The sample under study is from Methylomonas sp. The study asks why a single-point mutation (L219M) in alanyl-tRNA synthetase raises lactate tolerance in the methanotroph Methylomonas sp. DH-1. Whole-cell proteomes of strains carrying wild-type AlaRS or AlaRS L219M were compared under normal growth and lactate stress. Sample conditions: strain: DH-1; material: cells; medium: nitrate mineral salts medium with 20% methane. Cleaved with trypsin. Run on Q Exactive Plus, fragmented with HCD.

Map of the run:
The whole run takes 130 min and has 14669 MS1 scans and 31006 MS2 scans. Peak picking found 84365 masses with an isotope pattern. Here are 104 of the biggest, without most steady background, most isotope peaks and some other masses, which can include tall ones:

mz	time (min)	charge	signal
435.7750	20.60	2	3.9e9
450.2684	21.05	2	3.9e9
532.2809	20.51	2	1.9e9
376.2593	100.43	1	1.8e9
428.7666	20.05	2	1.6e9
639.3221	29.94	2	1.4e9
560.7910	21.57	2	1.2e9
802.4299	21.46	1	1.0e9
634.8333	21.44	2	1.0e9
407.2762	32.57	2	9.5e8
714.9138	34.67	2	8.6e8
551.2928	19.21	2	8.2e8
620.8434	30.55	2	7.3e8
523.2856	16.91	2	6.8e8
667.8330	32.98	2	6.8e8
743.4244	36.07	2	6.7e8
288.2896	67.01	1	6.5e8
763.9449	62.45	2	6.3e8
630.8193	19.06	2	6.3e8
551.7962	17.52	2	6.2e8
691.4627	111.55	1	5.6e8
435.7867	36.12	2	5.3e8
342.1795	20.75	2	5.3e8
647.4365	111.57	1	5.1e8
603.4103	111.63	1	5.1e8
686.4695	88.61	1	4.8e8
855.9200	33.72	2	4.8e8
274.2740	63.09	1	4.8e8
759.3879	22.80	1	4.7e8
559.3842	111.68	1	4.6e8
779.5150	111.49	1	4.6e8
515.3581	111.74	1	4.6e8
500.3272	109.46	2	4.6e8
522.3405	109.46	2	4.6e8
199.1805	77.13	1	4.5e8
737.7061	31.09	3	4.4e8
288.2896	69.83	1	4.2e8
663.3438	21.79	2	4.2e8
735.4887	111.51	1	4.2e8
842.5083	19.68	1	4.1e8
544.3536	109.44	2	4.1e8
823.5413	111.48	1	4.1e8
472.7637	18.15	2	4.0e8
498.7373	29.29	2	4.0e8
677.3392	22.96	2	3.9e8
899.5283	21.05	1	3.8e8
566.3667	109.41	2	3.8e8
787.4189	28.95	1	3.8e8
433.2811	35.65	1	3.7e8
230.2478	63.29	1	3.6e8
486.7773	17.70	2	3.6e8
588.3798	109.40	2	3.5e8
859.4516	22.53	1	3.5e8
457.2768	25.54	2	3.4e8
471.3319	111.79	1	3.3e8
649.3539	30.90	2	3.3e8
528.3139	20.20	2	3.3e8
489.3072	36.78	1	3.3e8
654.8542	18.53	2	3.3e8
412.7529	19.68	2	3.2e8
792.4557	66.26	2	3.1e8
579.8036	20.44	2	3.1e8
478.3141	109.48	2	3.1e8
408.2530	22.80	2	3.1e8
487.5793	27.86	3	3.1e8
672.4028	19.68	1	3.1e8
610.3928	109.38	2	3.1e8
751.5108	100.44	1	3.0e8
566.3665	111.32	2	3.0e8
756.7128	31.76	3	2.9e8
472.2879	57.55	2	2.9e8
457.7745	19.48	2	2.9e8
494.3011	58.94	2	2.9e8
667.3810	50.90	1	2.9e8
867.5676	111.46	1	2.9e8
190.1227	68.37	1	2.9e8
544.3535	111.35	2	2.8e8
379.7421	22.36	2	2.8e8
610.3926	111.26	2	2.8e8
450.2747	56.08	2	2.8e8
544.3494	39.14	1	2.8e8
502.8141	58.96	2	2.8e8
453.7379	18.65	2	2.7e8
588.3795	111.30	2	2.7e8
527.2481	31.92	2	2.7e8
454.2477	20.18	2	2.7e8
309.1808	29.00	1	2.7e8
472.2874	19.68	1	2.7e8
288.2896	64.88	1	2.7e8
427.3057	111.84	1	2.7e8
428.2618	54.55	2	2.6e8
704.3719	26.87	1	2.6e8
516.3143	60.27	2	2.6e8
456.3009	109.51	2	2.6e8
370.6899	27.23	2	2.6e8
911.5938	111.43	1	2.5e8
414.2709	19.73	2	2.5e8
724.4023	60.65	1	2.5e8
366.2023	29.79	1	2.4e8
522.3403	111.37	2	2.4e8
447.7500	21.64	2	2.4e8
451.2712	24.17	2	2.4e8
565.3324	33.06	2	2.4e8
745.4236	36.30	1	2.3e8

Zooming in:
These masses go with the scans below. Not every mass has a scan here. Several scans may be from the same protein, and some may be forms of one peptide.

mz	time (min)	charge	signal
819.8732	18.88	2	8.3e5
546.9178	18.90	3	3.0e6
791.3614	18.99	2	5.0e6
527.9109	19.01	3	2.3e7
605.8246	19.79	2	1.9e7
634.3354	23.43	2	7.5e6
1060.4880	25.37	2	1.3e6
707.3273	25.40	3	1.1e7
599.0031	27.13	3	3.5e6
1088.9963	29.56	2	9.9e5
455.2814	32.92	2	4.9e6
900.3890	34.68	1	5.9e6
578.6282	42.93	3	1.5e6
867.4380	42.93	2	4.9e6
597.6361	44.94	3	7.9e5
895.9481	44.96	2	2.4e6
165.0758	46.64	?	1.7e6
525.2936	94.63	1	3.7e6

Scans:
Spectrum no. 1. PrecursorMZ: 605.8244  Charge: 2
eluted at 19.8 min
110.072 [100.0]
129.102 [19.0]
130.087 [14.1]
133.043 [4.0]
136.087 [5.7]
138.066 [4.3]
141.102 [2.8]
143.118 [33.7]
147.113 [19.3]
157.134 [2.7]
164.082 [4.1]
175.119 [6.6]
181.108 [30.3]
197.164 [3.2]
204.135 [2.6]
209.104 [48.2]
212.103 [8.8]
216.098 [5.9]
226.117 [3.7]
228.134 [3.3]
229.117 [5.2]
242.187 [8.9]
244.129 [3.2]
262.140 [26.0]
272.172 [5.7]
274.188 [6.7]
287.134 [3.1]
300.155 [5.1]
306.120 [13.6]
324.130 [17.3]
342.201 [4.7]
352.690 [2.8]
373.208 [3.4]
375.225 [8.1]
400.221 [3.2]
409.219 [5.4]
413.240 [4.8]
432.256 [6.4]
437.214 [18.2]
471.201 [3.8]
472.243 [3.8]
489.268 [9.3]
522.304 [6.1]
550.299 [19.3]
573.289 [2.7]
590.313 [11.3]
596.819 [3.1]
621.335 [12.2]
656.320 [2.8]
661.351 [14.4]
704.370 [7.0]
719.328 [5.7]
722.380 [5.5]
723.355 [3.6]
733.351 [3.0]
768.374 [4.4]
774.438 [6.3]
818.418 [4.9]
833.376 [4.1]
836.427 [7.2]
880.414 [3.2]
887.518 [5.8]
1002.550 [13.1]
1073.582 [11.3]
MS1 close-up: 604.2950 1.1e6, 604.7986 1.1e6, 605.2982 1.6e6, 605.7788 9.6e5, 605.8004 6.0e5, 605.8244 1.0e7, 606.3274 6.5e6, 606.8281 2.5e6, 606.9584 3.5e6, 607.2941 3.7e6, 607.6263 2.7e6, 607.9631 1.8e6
Assignment: HADLLATNLDK (confidence 99%)
Labelled peaks:
ion	m/z
y(1)	147.113
y(2)	262.140
y(3)	375.225
y(4)	489.268
y(5)	590.313
y(6)	661.351
y(7)	774.438
y(8)	887.518
y(9)	1002.550
y(10)	1073.582
b(2)	209.104
b(3)	324.130
b(4)	437.214
b(5)	550.299
b(6)	621.335
b(7)	722.380
b(8)	836.427
y(1)-H2O	129.102
y(1)-NH3	130.087
y(2)-H2O	244.129
y(4)-NH3	472.243
y(5)-NH3	573.289
b(3)-H2O	306.120
b(7)-H2O	704.370
b(7)-H2O^2	352.690
b(8)-H2O	818.418
a(2)	181.108
a(4)	409.219
a(5)	522.304
parent-H2O^2	596.819
int TN	216.098
int NL	228.134
int DL	229.117
int ATN	287.134
int ADL	300.155
int DLL	342.201
int LATN	400.221
int ADLL	413.240
immonium H	110.072

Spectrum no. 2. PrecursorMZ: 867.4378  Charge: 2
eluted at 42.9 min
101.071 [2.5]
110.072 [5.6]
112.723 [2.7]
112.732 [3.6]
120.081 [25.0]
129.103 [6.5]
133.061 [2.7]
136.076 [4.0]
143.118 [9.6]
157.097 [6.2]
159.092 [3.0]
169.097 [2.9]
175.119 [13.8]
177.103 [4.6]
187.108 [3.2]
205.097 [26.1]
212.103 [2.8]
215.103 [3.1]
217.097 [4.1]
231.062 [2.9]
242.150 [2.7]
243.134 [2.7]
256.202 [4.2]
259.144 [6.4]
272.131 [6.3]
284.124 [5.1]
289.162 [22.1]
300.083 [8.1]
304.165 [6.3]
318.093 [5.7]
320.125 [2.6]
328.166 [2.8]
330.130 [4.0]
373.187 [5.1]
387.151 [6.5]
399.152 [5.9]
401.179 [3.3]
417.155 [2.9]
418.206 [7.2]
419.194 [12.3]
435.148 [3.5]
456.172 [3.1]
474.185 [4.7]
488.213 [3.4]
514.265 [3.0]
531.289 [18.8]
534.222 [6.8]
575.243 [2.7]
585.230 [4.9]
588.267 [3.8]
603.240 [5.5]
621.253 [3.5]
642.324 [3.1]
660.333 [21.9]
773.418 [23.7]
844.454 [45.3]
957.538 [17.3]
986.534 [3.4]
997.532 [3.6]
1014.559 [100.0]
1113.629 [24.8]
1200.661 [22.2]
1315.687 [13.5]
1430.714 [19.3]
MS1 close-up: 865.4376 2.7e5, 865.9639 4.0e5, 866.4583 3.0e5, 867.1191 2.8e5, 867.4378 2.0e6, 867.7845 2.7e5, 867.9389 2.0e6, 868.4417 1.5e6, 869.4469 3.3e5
Assignment: FGVDDSVGLAIELENR (confidence 99%)
Labelled peaks:
ion	m/z
y(1)	175.119
y(2)	289.162
y(3)	418.206
y(4)	531.289
y(5)	660.333
y(6)	773.418
y(7)	844.454
y(8)	957.538
y(9)	1014.559
y(10)	1113.629
y(11)	1200.661
y(12)	1315.687
y(13)	1430.714
b(2)	205.097
b(3)	304.165
b(4)	419.194
b(5)	534.222
b(6)	621.253
y(4)-NH3	514.265
y(5)-H2O	642.324
y(9)-NH3	997.532
b(4)-H2O	401.179
b(6)-H2O	603.240
a(2)	177.103
int GV-CO	129.103
int GV	157.097
int SV-H2O	169.097
int SV	187.108
int VD	215.103
int DD	231.062
int GLA	242.150
int IE	243.134
int DDS-H2O	300.083
int DDS	318.093
int VDD	330.130
int GVDD	387.151
immonium F	120.081

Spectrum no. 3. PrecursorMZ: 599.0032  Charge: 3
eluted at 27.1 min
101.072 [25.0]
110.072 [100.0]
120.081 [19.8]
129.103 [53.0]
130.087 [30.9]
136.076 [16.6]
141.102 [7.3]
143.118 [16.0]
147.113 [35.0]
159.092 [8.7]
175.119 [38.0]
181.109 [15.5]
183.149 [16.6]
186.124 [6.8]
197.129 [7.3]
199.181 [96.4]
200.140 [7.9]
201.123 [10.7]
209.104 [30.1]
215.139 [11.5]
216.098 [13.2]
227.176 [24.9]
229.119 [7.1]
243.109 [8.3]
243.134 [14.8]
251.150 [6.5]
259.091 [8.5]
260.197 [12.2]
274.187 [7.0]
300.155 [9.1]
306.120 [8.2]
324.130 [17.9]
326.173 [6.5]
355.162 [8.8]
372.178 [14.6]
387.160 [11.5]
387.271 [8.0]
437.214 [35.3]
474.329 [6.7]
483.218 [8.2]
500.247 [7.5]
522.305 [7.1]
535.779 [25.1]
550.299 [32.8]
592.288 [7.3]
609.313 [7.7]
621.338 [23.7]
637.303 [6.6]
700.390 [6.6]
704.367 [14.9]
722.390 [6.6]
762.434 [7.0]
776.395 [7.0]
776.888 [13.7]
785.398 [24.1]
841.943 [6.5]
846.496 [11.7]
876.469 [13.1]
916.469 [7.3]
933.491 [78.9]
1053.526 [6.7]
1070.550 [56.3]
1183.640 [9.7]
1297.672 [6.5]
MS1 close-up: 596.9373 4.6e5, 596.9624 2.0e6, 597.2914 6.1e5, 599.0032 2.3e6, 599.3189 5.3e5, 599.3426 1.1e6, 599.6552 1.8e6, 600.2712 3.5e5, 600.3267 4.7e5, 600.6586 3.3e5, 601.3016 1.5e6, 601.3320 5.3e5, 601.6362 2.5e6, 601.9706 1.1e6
Compared with scan 1, this peptide measures about 584.35 Da heavier. The peaks in common include that scan's b(2), b(3), b(4), b(5), b(6), b(7) and y(1). Moved by the same mass: that scan's y(2) to 846.496 (y(7) here).
Assignment: HADLLATNLDKETLIK (confidence 99%)
Labelled peaks:
ion	m/z
y(1)	147.113
y(2)	260.197
y(4)	474.329
y(7)	846.496
b(2)	209.104
b(3)	324.130
b(4)	437.214
b(5)	550.299
b(6)	621.338
b(7)	722.390
y(1)-H2O	129.103
y(1)-NH3	130.087
b(3)-H2O	306.120
b(7)-H2O	704.367
a(2)	181.109
a(5)	522.305
int ADL	300.155
immonium H	110.072
Likely also present: LLGSQNLHGNNNFLVR/3 at m/z 599.32, with y(1) 175.119, b(2) 227.176, y(2) 274.187, y(3) 387.271, y(7) 876.469, y(8) 933.491, y(9) 1070.550, y(10) 1183.640, y(11) 1297.672

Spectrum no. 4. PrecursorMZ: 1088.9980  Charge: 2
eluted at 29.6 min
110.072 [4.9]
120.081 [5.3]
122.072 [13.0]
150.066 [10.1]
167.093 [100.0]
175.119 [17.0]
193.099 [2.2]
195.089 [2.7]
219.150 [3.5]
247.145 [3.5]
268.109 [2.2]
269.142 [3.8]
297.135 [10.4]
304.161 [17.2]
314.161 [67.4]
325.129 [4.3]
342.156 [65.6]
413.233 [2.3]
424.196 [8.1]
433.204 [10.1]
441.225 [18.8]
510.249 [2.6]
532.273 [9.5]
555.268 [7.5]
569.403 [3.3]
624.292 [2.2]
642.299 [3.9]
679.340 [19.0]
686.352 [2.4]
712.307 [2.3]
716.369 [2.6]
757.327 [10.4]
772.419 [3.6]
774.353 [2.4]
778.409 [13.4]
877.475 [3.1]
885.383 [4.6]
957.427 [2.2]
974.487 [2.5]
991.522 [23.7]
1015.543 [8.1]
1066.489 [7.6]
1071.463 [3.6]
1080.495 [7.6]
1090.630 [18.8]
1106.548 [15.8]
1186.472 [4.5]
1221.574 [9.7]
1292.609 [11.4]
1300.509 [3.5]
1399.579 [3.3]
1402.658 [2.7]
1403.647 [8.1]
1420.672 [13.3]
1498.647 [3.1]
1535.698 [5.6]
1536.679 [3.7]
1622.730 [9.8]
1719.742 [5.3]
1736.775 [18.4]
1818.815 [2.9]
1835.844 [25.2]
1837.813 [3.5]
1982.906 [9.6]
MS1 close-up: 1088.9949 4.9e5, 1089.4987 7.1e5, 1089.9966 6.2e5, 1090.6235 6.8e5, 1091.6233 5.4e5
Assignment: (+57.02)-HFVNSDQADDNVVFVEER (confidence 60%) / H(+57.02)FVNSDQADDNVVFVEER (confidence 30%)
Localization is not certain.
Labelled peaks (best match):
ion	m/z
y(1)	175.119
y(2)	304.161
y(3)	433.204
y(4)	532.273
y(5)	679.340
y(6)	778.409
y(7)	877.475
y(8)	991.522
y(9)	1106.548
y(10)	1221.574
y(11)	1292.609
y(12)	1420.672
y(13)	1535.698
y(14)	1622.730
y(15)	1736.775
y(16)	1835.844
y(17)	1982.906
b(1)	195.089
b(2)	342.156
b(3)	441.225
b(4)	555.268
b(5)	642.299
b(6)	757.327
b(7)	885.383
b(10)	1186.472
b(11)	1300.509
b(12)	1399.579
b(13)	1498.647
y(8)-NH3	974.487
y(12)-H2O	1402.658
y(12)-NH3	1403.647
y(15)-NH3	1719.742
y(16)-NH3	1818.815
b(5)-H2O	624.292
a(1)	167.093
a(2)	314.161
a(3)	413.233
parent-NH3^2	1080.495
int FV-CO	219.150
int FV	247.145
immonium H	110.072
immonium F	120.081

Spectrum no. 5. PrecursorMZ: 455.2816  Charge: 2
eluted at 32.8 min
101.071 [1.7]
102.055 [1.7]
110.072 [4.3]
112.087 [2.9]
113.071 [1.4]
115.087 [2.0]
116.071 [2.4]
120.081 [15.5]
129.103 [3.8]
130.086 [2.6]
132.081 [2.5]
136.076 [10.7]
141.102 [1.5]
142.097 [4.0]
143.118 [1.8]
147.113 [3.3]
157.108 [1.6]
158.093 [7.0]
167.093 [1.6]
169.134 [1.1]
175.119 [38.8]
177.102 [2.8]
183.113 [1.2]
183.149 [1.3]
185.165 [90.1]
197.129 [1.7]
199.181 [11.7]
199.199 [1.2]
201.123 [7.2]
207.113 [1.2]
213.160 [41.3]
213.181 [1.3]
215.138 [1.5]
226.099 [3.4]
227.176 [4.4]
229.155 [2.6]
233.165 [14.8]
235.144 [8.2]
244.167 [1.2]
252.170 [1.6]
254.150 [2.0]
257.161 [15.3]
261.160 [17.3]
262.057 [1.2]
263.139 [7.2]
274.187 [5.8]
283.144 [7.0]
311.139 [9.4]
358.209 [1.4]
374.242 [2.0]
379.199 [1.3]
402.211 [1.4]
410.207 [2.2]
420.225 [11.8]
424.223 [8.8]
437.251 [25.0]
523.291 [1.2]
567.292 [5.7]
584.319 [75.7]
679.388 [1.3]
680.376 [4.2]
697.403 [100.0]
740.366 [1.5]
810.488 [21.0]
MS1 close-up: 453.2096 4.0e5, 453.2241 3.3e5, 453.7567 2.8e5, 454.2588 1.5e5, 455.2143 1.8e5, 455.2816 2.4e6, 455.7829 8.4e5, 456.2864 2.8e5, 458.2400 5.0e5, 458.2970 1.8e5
Assignment: VLIFYVR (confidence 99%)
Labelled peaks:
ion	m/z
y(1)	175.119
y(2)	274.187
y(3)	437.251
y(4)	584.319
y(5)	697.403
y(6)	810.488
b(2)	213.160
y(1)-H2O	157.108
y(1)-NH3	158.093
y(2)-NH3	257.161
y(3)-NH3	420.225
y(4)-NH3	567.292
y(5)-NH3	680.376
a(2)	185.165
int LI-CO	199.181
int LI	227.176
int IF-CO	233.165
int YV-CO	235.144
int IF	261.160
int YV	263.139
int FY-CO	283.144
int FY	311.139
int LIF	374.242
int FYV	410.207
int IFY	424.223
int IFYV	523.291
immonium R-NH3	112.087
immonium F	120.081
immonium Y	136.076

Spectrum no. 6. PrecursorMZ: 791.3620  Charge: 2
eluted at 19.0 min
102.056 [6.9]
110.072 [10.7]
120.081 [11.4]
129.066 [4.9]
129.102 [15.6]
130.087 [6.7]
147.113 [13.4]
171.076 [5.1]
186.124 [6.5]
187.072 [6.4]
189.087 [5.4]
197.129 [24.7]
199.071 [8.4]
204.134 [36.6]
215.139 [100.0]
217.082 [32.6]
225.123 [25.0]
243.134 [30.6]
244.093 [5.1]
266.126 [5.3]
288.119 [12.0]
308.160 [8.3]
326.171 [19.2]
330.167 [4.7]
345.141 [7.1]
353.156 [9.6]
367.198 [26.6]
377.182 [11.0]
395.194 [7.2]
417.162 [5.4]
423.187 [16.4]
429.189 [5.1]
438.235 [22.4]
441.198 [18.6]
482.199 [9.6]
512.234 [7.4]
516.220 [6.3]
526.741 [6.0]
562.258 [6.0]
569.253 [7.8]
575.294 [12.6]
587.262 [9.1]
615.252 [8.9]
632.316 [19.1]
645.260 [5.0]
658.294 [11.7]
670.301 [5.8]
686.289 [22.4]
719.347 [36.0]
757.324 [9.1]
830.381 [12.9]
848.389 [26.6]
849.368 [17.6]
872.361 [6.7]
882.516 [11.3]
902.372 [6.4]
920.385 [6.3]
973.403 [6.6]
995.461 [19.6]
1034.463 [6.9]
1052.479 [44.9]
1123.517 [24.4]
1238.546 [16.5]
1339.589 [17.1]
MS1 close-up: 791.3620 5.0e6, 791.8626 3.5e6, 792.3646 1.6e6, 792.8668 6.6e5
Assignment: ELTDAGFESGHAYGK (confidence 99%)
Labelled peaks:
ion	m/z
y(1)	147.113
y(2)	204.134
y(3)	367.198
y(4)	438.235
y(5)	575.294
y(6)	632.316
y(7)	719.347
y(8)	848.389
y(9)	995.461
y(10)	1052.479
y(10)^2	526.741
y(11)	1123.517
y(11)^2	562.258
y(12)	1238.546
y(13)	1339.589
y(13)^2	670.301
b(2)	243.134
b(6)	587.262
y(1)-H2O	129.102
y(1)-NH3	130.087
y(2)-H2O	186.124
y(8)-H2O	830.381
y(10)-H2O	1034.463
b(2)-H2O	225.123
b(3)-H2O	326.171
b(4)-H2O	441.198
b(5)-H2O	512.234
b(6)-H2O	569.253
a(1)	102.056
a(2)	215.139
int AG	129.066
int DA	187.072
int TD-CO	189.087
int TD-H2O	199.071
int TD	217.082
int DAG	244.093
int GHA	266.126
int TDA	288.119
int LTD	330.167
int TDAG	345.141
int SGHA	353.156
int GHAY	429.189
immonium H	110.072
immonium F	120.081

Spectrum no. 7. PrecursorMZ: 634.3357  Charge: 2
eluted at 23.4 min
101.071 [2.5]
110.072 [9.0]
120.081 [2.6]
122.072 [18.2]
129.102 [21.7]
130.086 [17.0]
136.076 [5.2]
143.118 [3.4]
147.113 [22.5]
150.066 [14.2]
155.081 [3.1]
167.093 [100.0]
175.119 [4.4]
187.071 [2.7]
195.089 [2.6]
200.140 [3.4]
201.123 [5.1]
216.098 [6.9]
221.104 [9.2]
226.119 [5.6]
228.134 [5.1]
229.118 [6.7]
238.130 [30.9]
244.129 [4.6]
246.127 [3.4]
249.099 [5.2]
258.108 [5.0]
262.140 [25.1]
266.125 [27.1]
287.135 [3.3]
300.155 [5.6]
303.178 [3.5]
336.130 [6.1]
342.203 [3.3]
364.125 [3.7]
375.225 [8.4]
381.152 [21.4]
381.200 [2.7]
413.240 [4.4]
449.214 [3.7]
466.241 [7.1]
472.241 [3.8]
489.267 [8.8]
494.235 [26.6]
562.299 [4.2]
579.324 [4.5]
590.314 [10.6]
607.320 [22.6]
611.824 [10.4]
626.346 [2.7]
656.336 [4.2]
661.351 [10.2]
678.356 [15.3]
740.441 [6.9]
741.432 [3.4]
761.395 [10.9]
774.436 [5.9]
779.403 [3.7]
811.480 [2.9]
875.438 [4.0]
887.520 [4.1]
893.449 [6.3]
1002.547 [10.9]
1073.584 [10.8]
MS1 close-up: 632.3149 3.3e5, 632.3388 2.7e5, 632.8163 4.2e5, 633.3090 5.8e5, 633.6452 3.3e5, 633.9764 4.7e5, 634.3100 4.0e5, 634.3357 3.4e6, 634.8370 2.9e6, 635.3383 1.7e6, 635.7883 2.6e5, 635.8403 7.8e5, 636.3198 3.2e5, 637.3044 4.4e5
Relative to scan 1, this peptide measures about 57.02 Da heavier. Shared peaks include scan 1's y(3), y(4), y(5), y(6), y(7), y(8), y(9) and y(10). Shifted by that mass: that scan's b(2) to 266.125, b(3) to 381.152, b(4) to 494.235, b(5) to 607.320, b(6) to 678.356.
Assignment: (+57.02)-HADLLATNLDK (confidence 70%) / H(+57.02)ADLLATNLDK (confidence 20%)
Localization is not certain.
Labelled peaks (best match):
ion	m/z
y(1)	147.113
y(2)	262.140
y(3)	375.225
y(4)	489.267
y(5)	590.314
y(6)	661.351
y(7)	774.436
y(8)	887.520
y(9)	1002.547
y(10)	1073.584
b(1)	195.089
b(2)	266.125
b(3)	381.152
b(4)	494.235
b(5)	607.320
b(6)	678.356
b(7)	779.403
b(8)	893.449
y(1)-H2O	129.102
y(1)-NH3	130.086
y(2)-H2O	244.129
y(4)-NH3	472.241
b(7)-H2O	761.395
b(7)-H2O^2	381.200
b(8)-H2O	875.438
a(1)	167.093
a(2)	238.130
a(4)	466.241
a(5)	579.324
int AD	187.071
int NL-CO	200.140
int DL-CO	201.123
int TN	216.098
int NL	228.134
int DL	229.118
int ATN	287.135
int ADL	300.155
int DLL	342.203
int ADLL	413.240
immonium H	110.072

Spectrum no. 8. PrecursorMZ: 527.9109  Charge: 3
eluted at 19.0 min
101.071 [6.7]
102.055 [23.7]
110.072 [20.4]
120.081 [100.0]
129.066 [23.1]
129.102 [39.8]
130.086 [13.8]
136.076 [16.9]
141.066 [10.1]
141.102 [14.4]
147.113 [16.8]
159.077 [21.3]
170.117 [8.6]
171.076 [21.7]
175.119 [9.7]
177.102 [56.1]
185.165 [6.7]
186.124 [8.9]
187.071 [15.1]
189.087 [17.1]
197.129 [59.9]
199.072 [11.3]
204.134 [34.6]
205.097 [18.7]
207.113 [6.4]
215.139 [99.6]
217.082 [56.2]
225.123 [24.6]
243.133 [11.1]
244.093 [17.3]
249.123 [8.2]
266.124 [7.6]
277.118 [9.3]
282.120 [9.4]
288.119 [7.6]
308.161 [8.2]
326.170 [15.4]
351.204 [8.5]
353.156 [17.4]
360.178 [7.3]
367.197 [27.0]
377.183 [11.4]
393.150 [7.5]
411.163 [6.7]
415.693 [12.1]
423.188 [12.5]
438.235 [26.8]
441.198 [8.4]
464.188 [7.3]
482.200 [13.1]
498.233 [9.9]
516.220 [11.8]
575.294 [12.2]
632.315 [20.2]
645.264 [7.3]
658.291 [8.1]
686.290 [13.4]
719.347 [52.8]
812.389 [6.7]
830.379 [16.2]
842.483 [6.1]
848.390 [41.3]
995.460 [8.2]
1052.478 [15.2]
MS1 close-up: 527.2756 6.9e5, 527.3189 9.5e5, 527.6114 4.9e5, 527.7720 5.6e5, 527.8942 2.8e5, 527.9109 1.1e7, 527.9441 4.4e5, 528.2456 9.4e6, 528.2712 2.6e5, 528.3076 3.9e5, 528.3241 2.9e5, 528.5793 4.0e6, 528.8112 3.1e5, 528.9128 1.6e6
The same neutral mass as scan 6, in a different charge state and at about the same time. Recurring here: that scan's y(3), y(4), y(5), y(6), y(7), y(8), y(9) and y(10).
Assignment: ELTDAGFESGHAYGK (confidence 99%)
Labelled peaks:
ion	m/z
y(1)	147.113
y(2)	204.134
y(3)	367.197
y(4)	438.235
y(5)	575.294
y(6)	632.315
y(7)	719.347
y(7)^2	360.178
y(8)	848.390
y(9)	995.460
y(9)^2	498.233
y(10)	1052.478
b(2)	243.133
y(1)-H2O	129.102
y(1)-NH3	130.086
y(2)-H2O	186.124
y(8)-H2O	830.379
y(8)-H2O^2	415.693
b(2)-H2O	225.123
b(3)-H2O	326.170
b(4)-H2O	441.198
a(1)	102.055
a(2)	215.139
int AG-CO	101.071
int AG	129.066
int DA-CO	159.077
int GF-CO	177.102
int DA	187.071
int TD-CO	189.087
int TD-H2O	199.072
int GF	205.097
int TD	217.082
int DAG	244.093
int FE-CO	249.123
int GHA	266.124
int FE	277.118
int SGH	282.120
int TDA	288.119
int SGHA	353.156
int ESGH	411.163
immonium H	110.072
immonium F	120.081
immonium Y	136.076

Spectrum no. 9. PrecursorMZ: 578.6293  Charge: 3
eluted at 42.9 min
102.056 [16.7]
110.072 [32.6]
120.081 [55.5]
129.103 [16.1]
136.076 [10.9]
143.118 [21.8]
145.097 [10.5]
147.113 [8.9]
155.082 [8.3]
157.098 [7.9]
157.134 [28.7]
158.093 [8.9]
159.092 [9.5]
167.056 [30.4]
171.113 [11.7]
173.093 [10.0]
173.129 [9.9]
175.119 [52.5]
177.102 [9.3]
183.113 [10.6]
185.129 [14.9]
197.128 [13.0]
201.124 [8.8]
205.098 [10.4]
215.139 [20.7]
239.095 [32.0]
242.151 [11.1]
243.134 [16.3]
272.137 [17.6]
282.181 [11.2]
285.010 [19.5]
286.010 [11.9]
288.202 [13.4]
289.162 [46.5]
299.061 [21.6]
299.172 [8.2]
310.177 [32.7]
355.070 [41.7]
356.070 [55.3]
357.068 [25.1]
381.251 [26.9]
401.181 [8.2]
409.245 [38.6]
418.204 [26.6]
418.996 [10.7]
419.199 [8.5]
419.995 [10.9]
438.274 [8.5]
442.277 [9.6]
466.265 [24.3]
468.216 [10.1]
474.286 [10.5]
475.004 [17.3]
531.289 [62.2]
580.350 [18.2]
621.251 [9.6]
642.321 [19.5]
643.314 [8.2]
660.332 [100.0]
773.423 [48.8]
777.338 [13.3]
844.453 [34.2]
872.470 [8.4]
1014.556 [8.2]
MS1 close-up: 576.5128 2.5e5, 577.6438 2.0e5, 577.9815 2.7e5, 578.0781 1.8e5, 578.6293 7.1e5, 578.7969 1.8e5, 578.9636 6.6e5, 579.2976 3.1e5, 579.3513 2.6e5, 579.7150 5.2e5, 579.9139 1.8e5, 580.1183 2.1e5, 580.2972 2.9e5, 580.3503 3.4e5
Same neutral mass as scan 2, at another charge and at about the same time. The peaks in common include that scan's y(1), y(2), y(3), y(4), y(5), y(6), y(7) and y(9).
Assignment: FGVDDSVGLAIELENR (confidence 99%)
Labelled peaks:
ion	m/z
y(1)	175.119
y(2)	289.162
y(3)	418.204
y(4)	531.289
y(5)	660.332
y(6)	773.423
y(7)	844.453
y(9)	1014.556
b(2)	205.098
b(6)	621.251
b(8)	777.338
y(1)-NH3	158.093
y(2)-NH3	272.137
y(5)-H2O	642.321
y(5)-NH3	643.314
b(4)-H2O	401.181
a(2)	177.102
int GV-CO	129.103
int GL-CO	143.118
int GV	157.098
int LA-CO	157.134
int GL	171.113
int LA	185.129
int IE-CO	215.139
int GLA	242.151
int IE	243.134
immonium E	102.056
immonium F	120.081

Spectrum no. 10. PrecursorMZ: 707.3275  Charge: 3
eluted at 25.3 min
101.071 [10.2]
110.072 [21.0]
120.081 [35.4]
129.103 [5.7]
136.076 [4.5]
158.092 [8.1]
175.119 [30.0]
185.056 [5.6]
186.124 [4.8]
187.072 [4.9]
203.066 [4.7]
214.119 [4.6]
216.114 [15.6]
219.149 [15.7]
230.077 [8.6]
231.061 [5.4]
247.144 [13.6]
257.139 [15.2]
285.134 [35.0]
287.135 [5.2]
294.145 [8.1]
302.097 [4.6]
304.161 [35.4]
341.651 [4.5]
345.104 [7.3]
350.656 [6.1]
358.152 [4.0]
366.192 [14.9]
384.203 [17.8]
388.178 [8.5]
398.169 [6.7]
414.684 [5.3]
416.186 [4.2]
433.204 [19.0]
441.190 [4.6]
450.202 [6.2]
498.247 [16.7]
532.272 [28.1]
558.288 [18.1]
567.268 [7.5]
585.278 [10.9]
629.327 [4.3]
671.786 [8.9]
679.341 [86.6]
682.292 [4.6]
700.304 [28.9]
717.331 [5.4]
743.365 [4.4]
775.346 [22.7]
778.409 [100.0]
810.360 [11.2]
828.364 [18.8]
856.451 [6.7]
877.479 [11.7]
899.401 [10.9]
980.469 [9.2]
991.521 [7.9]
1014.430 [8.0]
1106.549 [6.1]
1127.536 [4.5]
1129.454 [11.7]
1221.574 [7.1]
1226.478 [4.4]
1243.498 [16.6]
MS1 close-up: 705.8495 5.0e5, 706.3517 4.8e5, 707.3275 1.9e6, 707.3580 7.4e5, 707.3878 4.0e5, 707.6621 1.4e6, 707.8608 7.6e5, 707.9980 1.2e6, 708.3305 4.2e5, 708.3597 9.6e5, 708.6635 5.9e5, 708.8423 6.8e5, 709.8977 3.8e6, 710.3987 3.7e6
Assignment: HFVNSDQADDNVVFVEER (confidence 99%)
Labelled peaks:
ion	m/z
y(1)	175.119
y(2)	304.161
y(3)	433.204
y(4)	532.272
y(5)	679.341
y(6)	778.409
y(7)	877.479
y(8)	991.521
y(9)	1106.549
y(10)	1221.574
b(2)	285.134
b(3)	384.203
b(4)	498.247
b(5)	585.278
b(6)	700.304
b(6)^2	350.656
b(7)	828.364
b(7)^2	414.684
b(8)	899.401
b(8)^2	450.202
b(9)	1014.430
b(10)	1129.454
b(11)	1243.498
b(12)^2	671.786
y(1)-NH3	158.092
y(2)-NH3	287.135
b(3)-H2O	366.192
b(5)-H2O	567.268
b(6)-H2O	682.292
b(6)-H2O^2	341.651
b(7)-H2O	810.360
b(11)-NH3	1226.478
a(2)	257.139
int SD-H2O	185.056
int VN-CO	186.124
int AD	187.072
int SD	203.066
int VN	214.119
int FV-CO	219.149
int DN	230.077
int DD	231.061
int FV	247.144
int ADD	302.097
int DDN	345.104
immonium Q	101.071
immonium H	110.072
immonium F	120.081

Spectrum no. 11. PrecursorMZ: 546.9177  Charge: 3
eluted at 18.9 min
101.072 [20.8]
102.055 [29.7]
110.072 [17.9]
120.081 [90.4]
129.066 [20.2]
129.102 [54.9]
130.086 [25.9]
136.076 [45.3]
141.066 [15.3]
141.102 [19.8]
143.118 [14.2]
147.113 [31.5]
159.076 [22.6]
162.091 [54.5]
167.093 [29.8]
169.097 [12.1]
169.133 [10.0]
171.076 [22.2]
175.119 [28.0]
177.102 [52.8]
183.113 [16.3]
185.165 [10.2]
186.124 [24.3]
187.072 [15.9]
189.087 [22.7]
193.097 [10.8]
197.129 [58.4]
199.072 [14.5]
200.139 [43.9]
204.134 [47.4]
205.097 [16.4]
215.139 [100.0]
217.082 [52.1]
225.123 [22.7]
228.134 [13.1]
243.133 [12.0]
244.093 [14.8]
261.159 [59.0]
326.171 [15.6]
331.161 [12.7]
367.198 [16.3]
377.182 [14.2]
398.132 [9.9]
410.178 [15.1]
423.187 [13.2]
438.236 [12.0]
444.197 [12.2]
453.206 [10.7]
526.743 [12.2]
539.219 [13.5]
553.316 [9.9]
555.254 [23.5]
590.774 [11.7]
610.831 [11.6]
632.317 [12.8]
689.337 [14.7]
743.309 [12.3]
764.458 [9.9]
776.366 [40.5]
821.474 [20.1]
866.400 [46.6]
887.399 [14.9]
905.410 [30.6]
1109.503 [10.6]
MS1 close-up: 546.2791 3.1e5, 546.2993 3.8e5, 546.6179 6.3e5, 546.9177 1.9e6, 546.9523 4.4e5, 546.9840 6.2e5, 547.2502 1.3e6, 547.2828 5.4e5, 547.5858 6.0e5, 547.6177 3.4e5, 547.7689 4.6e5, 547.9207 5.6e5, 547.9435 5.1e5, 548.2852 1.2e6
Relative to scan 8, the neutral mass is about 57.02 Da heavier. The peaks in common include that scan's b(2), y(1), y(2), y(3) and y(4). Shifted by that mass, divided by the ion's charge: that scan's y(5) to 632.317, y(6) to 689.337, y(7) to 776.366, y(8) to 905.410, y(9)^2 to 526.743.
Assignment: ELTDAGFESGH(+57.02)AYGK (confidence 90%)
Labelled peaks:
ion	m/z
y(1)	147.113
y(2)	204.134
y(3)	367.198
y(4)	438.236
y(5)	632.317
y(6)	689.337
y(7)	776.366
y(8)	905.410
y(8)^2	453.206
y(9)^2	526.743
y(10)	1109.503
y(10)^2	555.254
y(11)^2	590.774
b(2)	243.133
y(1)-H2O	129.102
y(1)-NH3	130.086
y(2)-H2O	186.124
y(8)-H2O	887.399
b(2)-H2O	225.123
b(3)-H2O	326.171
a(1)	102.055
a(2)	215.139
int AG-CO	101.072
int AG	129.066
int DA-CO	159.076
int GF-CO	177.102
int DA	187.072
int TD-CO	189.087
int TD-H2O	199.072
int GF	205.097
int TD	217.082
int DAG	244.093
int SGH(+57.02)A	410.178
immonium H	110.072
immonium F	120.081
immonium Y	136.076

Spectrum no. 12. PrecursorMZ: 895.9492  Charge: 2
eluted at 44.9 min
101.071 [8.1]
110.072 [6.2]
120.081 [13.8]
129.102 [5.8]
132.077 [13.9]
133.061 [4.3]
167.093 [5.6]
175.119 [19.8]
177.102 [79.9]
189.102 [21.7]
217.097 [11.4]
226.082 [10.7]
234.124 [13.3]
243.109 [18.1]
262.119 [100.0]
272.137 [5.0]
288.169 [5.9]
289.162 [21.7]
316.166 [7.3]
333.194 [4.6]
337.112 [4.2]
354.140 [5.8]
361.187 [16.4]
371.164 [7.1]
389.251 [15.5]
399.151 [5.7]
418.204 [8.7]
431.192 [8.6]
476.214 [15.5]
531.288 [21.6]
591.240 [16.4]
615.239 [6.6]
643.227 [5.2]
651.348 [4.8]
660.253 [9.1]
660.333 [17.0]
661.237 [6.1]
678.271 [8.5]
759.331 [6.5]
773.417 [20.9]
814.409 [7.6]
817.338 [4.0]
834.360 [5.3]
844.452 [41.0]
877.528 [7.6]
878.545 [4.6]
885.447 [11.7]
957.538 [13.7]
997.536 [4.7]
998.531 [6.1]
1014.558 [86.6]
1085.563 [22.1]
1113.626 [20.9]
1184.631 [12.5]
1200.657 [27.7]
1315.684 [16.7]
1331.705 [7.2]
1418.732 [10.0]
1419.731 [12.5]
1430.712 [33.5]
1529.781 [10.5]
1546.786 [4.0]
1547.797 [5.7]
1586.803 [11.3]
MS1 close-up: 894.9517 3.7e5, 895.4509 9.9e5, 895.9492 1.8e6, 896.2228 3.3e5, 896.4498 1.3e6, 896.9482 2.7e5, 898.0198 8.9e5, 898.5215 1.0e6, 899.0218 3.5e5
Against scan 9, the neutral mass is about 57.02 Da heavier. Shared peaks include scan 9's y(1), y(2), y(3), y(4), y(5), y(6), y(7) and y(9). Shifted by that mass: scan 9's b(2) to 262.119, b(6) to 678.271, b(8) to 834.360.
Assignment: (+57.02)-FGVDDSVGLAIELENR (confidence 90%)
Labelled peaks:
ion	m/z
y(1)	175.119
y(2)	289.162
y(3)	418.204
y(4)	531.288
y(5)	660.333
y(6)	773.417
y(7)	844.452
y(8)	957.538
y(9)	1014.558
y(10)	1113.626
y(11)	1200.657
y(12)	1315.684
y(13)	1430.712
y(14)	1529.781
y(15)	1586.803
b(2)	262.119
b(3)	361.187
b(4)	476.214
b(5)	591.240
b(6)	678.271
b(8)	834.360
y(2)-NH3	272.137
y(9)-NH3	997.536
b(7)-H2O	759.331
a(1)	177.102
a(2)	234.124
a(3)	333.194
immonium F	120.081

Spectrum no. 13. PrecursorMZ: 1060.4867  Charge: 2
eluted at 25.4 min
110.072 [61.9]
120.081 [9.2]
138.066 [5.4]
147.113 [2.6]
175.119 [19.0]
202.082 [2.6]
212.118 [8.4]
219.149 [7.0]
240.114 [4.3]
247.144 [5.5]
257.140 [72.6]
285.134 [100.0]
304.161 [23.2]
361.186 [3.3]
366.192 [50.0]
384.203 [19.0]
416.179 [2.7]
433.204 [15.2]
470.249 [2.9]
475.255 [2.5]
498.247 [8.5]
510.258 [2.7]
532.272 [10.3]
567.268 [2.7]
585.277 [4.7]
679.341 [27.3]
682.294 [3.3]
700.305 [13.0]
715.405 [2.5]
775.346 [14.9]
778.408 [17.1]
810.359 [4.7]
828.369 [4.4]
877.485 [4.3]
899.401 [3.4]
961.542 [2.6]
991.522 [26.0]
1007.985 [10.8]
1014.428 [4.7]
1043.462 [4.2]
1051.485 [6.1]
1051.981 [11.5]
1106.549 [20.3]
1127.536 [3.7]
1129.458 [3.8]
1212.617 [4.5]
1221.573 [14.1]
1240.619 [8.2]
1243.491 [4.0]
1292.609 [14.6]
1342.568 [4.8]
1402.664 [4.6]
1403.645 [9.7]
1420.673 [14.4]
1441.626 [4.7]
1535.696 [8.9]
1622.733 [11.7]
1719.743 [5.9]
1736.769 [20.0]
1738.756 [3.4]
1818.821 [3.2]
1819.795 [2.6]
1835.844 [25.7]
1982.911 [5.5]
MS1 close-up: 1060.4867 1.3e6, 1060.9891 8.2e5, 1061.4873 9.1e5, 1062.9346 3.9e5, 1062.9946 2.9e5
Same neutral mass as scan 10, at another charge and at about the same time. Recurring here: that scan's y(3), y(4), y(5), y(6), y(7), y(8), y(9) and y(10).
Assignment: HFVNSDQADDNVVFVEER (confidence 99%)
Labelled peaks:
ion	m/z
y(1)	175.119
y(2)	304.161
y(3)	433.204
y(4)	532.272
y(5)	679.341
y(6)	778.408
y(7)	877.485
y(8)	991.522
y(9)	1106.549
y(10)	1221.573
y(11)	1292.609
y(12)	1420.673
y(13)	1535.696
y(14)	1622.733
y(15)	1736.769
y(16)	1835.844
y(17)	1982.911
b(2)	285.134
b(3)	384.203
b(4)	498.247
b(5)	585.277
b(6)	700.305
b(7)	828.369
b(8)	899.401
b(9)	1014.428
b(10)	1129.458
b(11)	1243.491
b(12)	1342.568
b(13)	1441.626
y(3)-NH3	416.179
y(12)-H2O	1402.664
y(12)-NH3	1403.645
y(15)-NH3	1719.743
y(16)-NH3	1818.821
b(3)-H2O	366.192
b(5)-H2O	567.268
b(6)-H2O	682.294
b(7)-H2O	810.359
a(2)	257.140
a(4)	470.249
parent-H2O^2	1051.485
parent-NH3^2	1051.981
int NS	202.082
int FV-CO	219.149
int FV	247.144
int FVN	361.186
int VFVE	475.255
immonium H	110.072
immonium F	120.081

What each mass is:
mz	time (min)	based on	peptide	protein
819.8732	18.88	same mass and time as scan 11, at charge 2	ELTDAGFESGH(+57.02)AYGK	Nitrite reductase large subunit (A0AA91I5J4)
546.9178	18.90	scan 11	ELTDAGFESGH(+57.02)AYGK	Nitrite reductase large subunit (A0AA91I5J4)
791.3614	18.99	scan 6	ELTDAGFESGHAYGK	Nitrite reductase large subunit (A0AA91I5J4)
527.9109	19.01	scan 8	ELTDAGFESGHAYGK	Nitrite reductase large subunit (A0AA91I5J4)
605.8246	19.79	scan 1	HADLLATNLDK	Nitrite reductase large subunit (A0AA91I5J4)
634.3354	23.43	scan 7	(+57.02)-HADLLATNLDK (site uncertain)	Nitrite reductase large subunit (A0AA91I5J4)
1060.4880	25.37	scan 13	HFVNSDQADDNVVFVEER	Nitrite reductase large subunit (A0AA91I5J4)
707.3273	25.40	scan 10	HFVNSDQADDNVVFVEER	Nitrite reductase large subunit (A0AA91I5J4)
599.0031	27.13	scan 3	HADLLATNLDKETLIK	Nitrite reductase large subunit (A0AA91I5J4)
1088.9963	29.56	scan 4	(+57.02)-HFVNSDQADDNVVFVEER (site uncertain)	Nitrite reductase large subunit (A0AA91I5J4)
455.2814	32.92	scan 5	VLIFYVR	Nitrite reductase large subunit (A0AA91I5J4)
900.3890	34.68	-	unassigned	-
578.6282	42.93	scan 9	FGVDDSVGLAIELENR	Nitrite reductase large subunit (A0AA91I5J4)
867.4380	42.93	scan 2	FGVDDSVGLAIELENR	Nitrite reductase large subunit (A0AA91I5J4)
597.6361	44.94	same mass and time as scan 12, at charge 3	(+57.02)-FGVDDSVGLAIELENR	Nitrite reductase large subunit (A0AA91I5J4)
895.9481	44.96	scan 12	(+57.02)-FGVDDSVGLAIELENR	Nitrite reductase large subunit (A0AA91I5J4)
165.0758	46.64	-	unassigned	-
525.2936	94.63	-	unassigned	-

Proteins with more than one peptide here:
- Scans 1, 2, 3, 4, 5, 6, 7, 8, 9, 10, 11, 12 and 13: 6 peptides of Nitrite reductase large subunit (A1356_00385, A0AA91I5J4, Methylomonas koyamae). These scans cover residues 618-632, 648-663, 715-730, 735-741 and 808-825 of its 846 residues.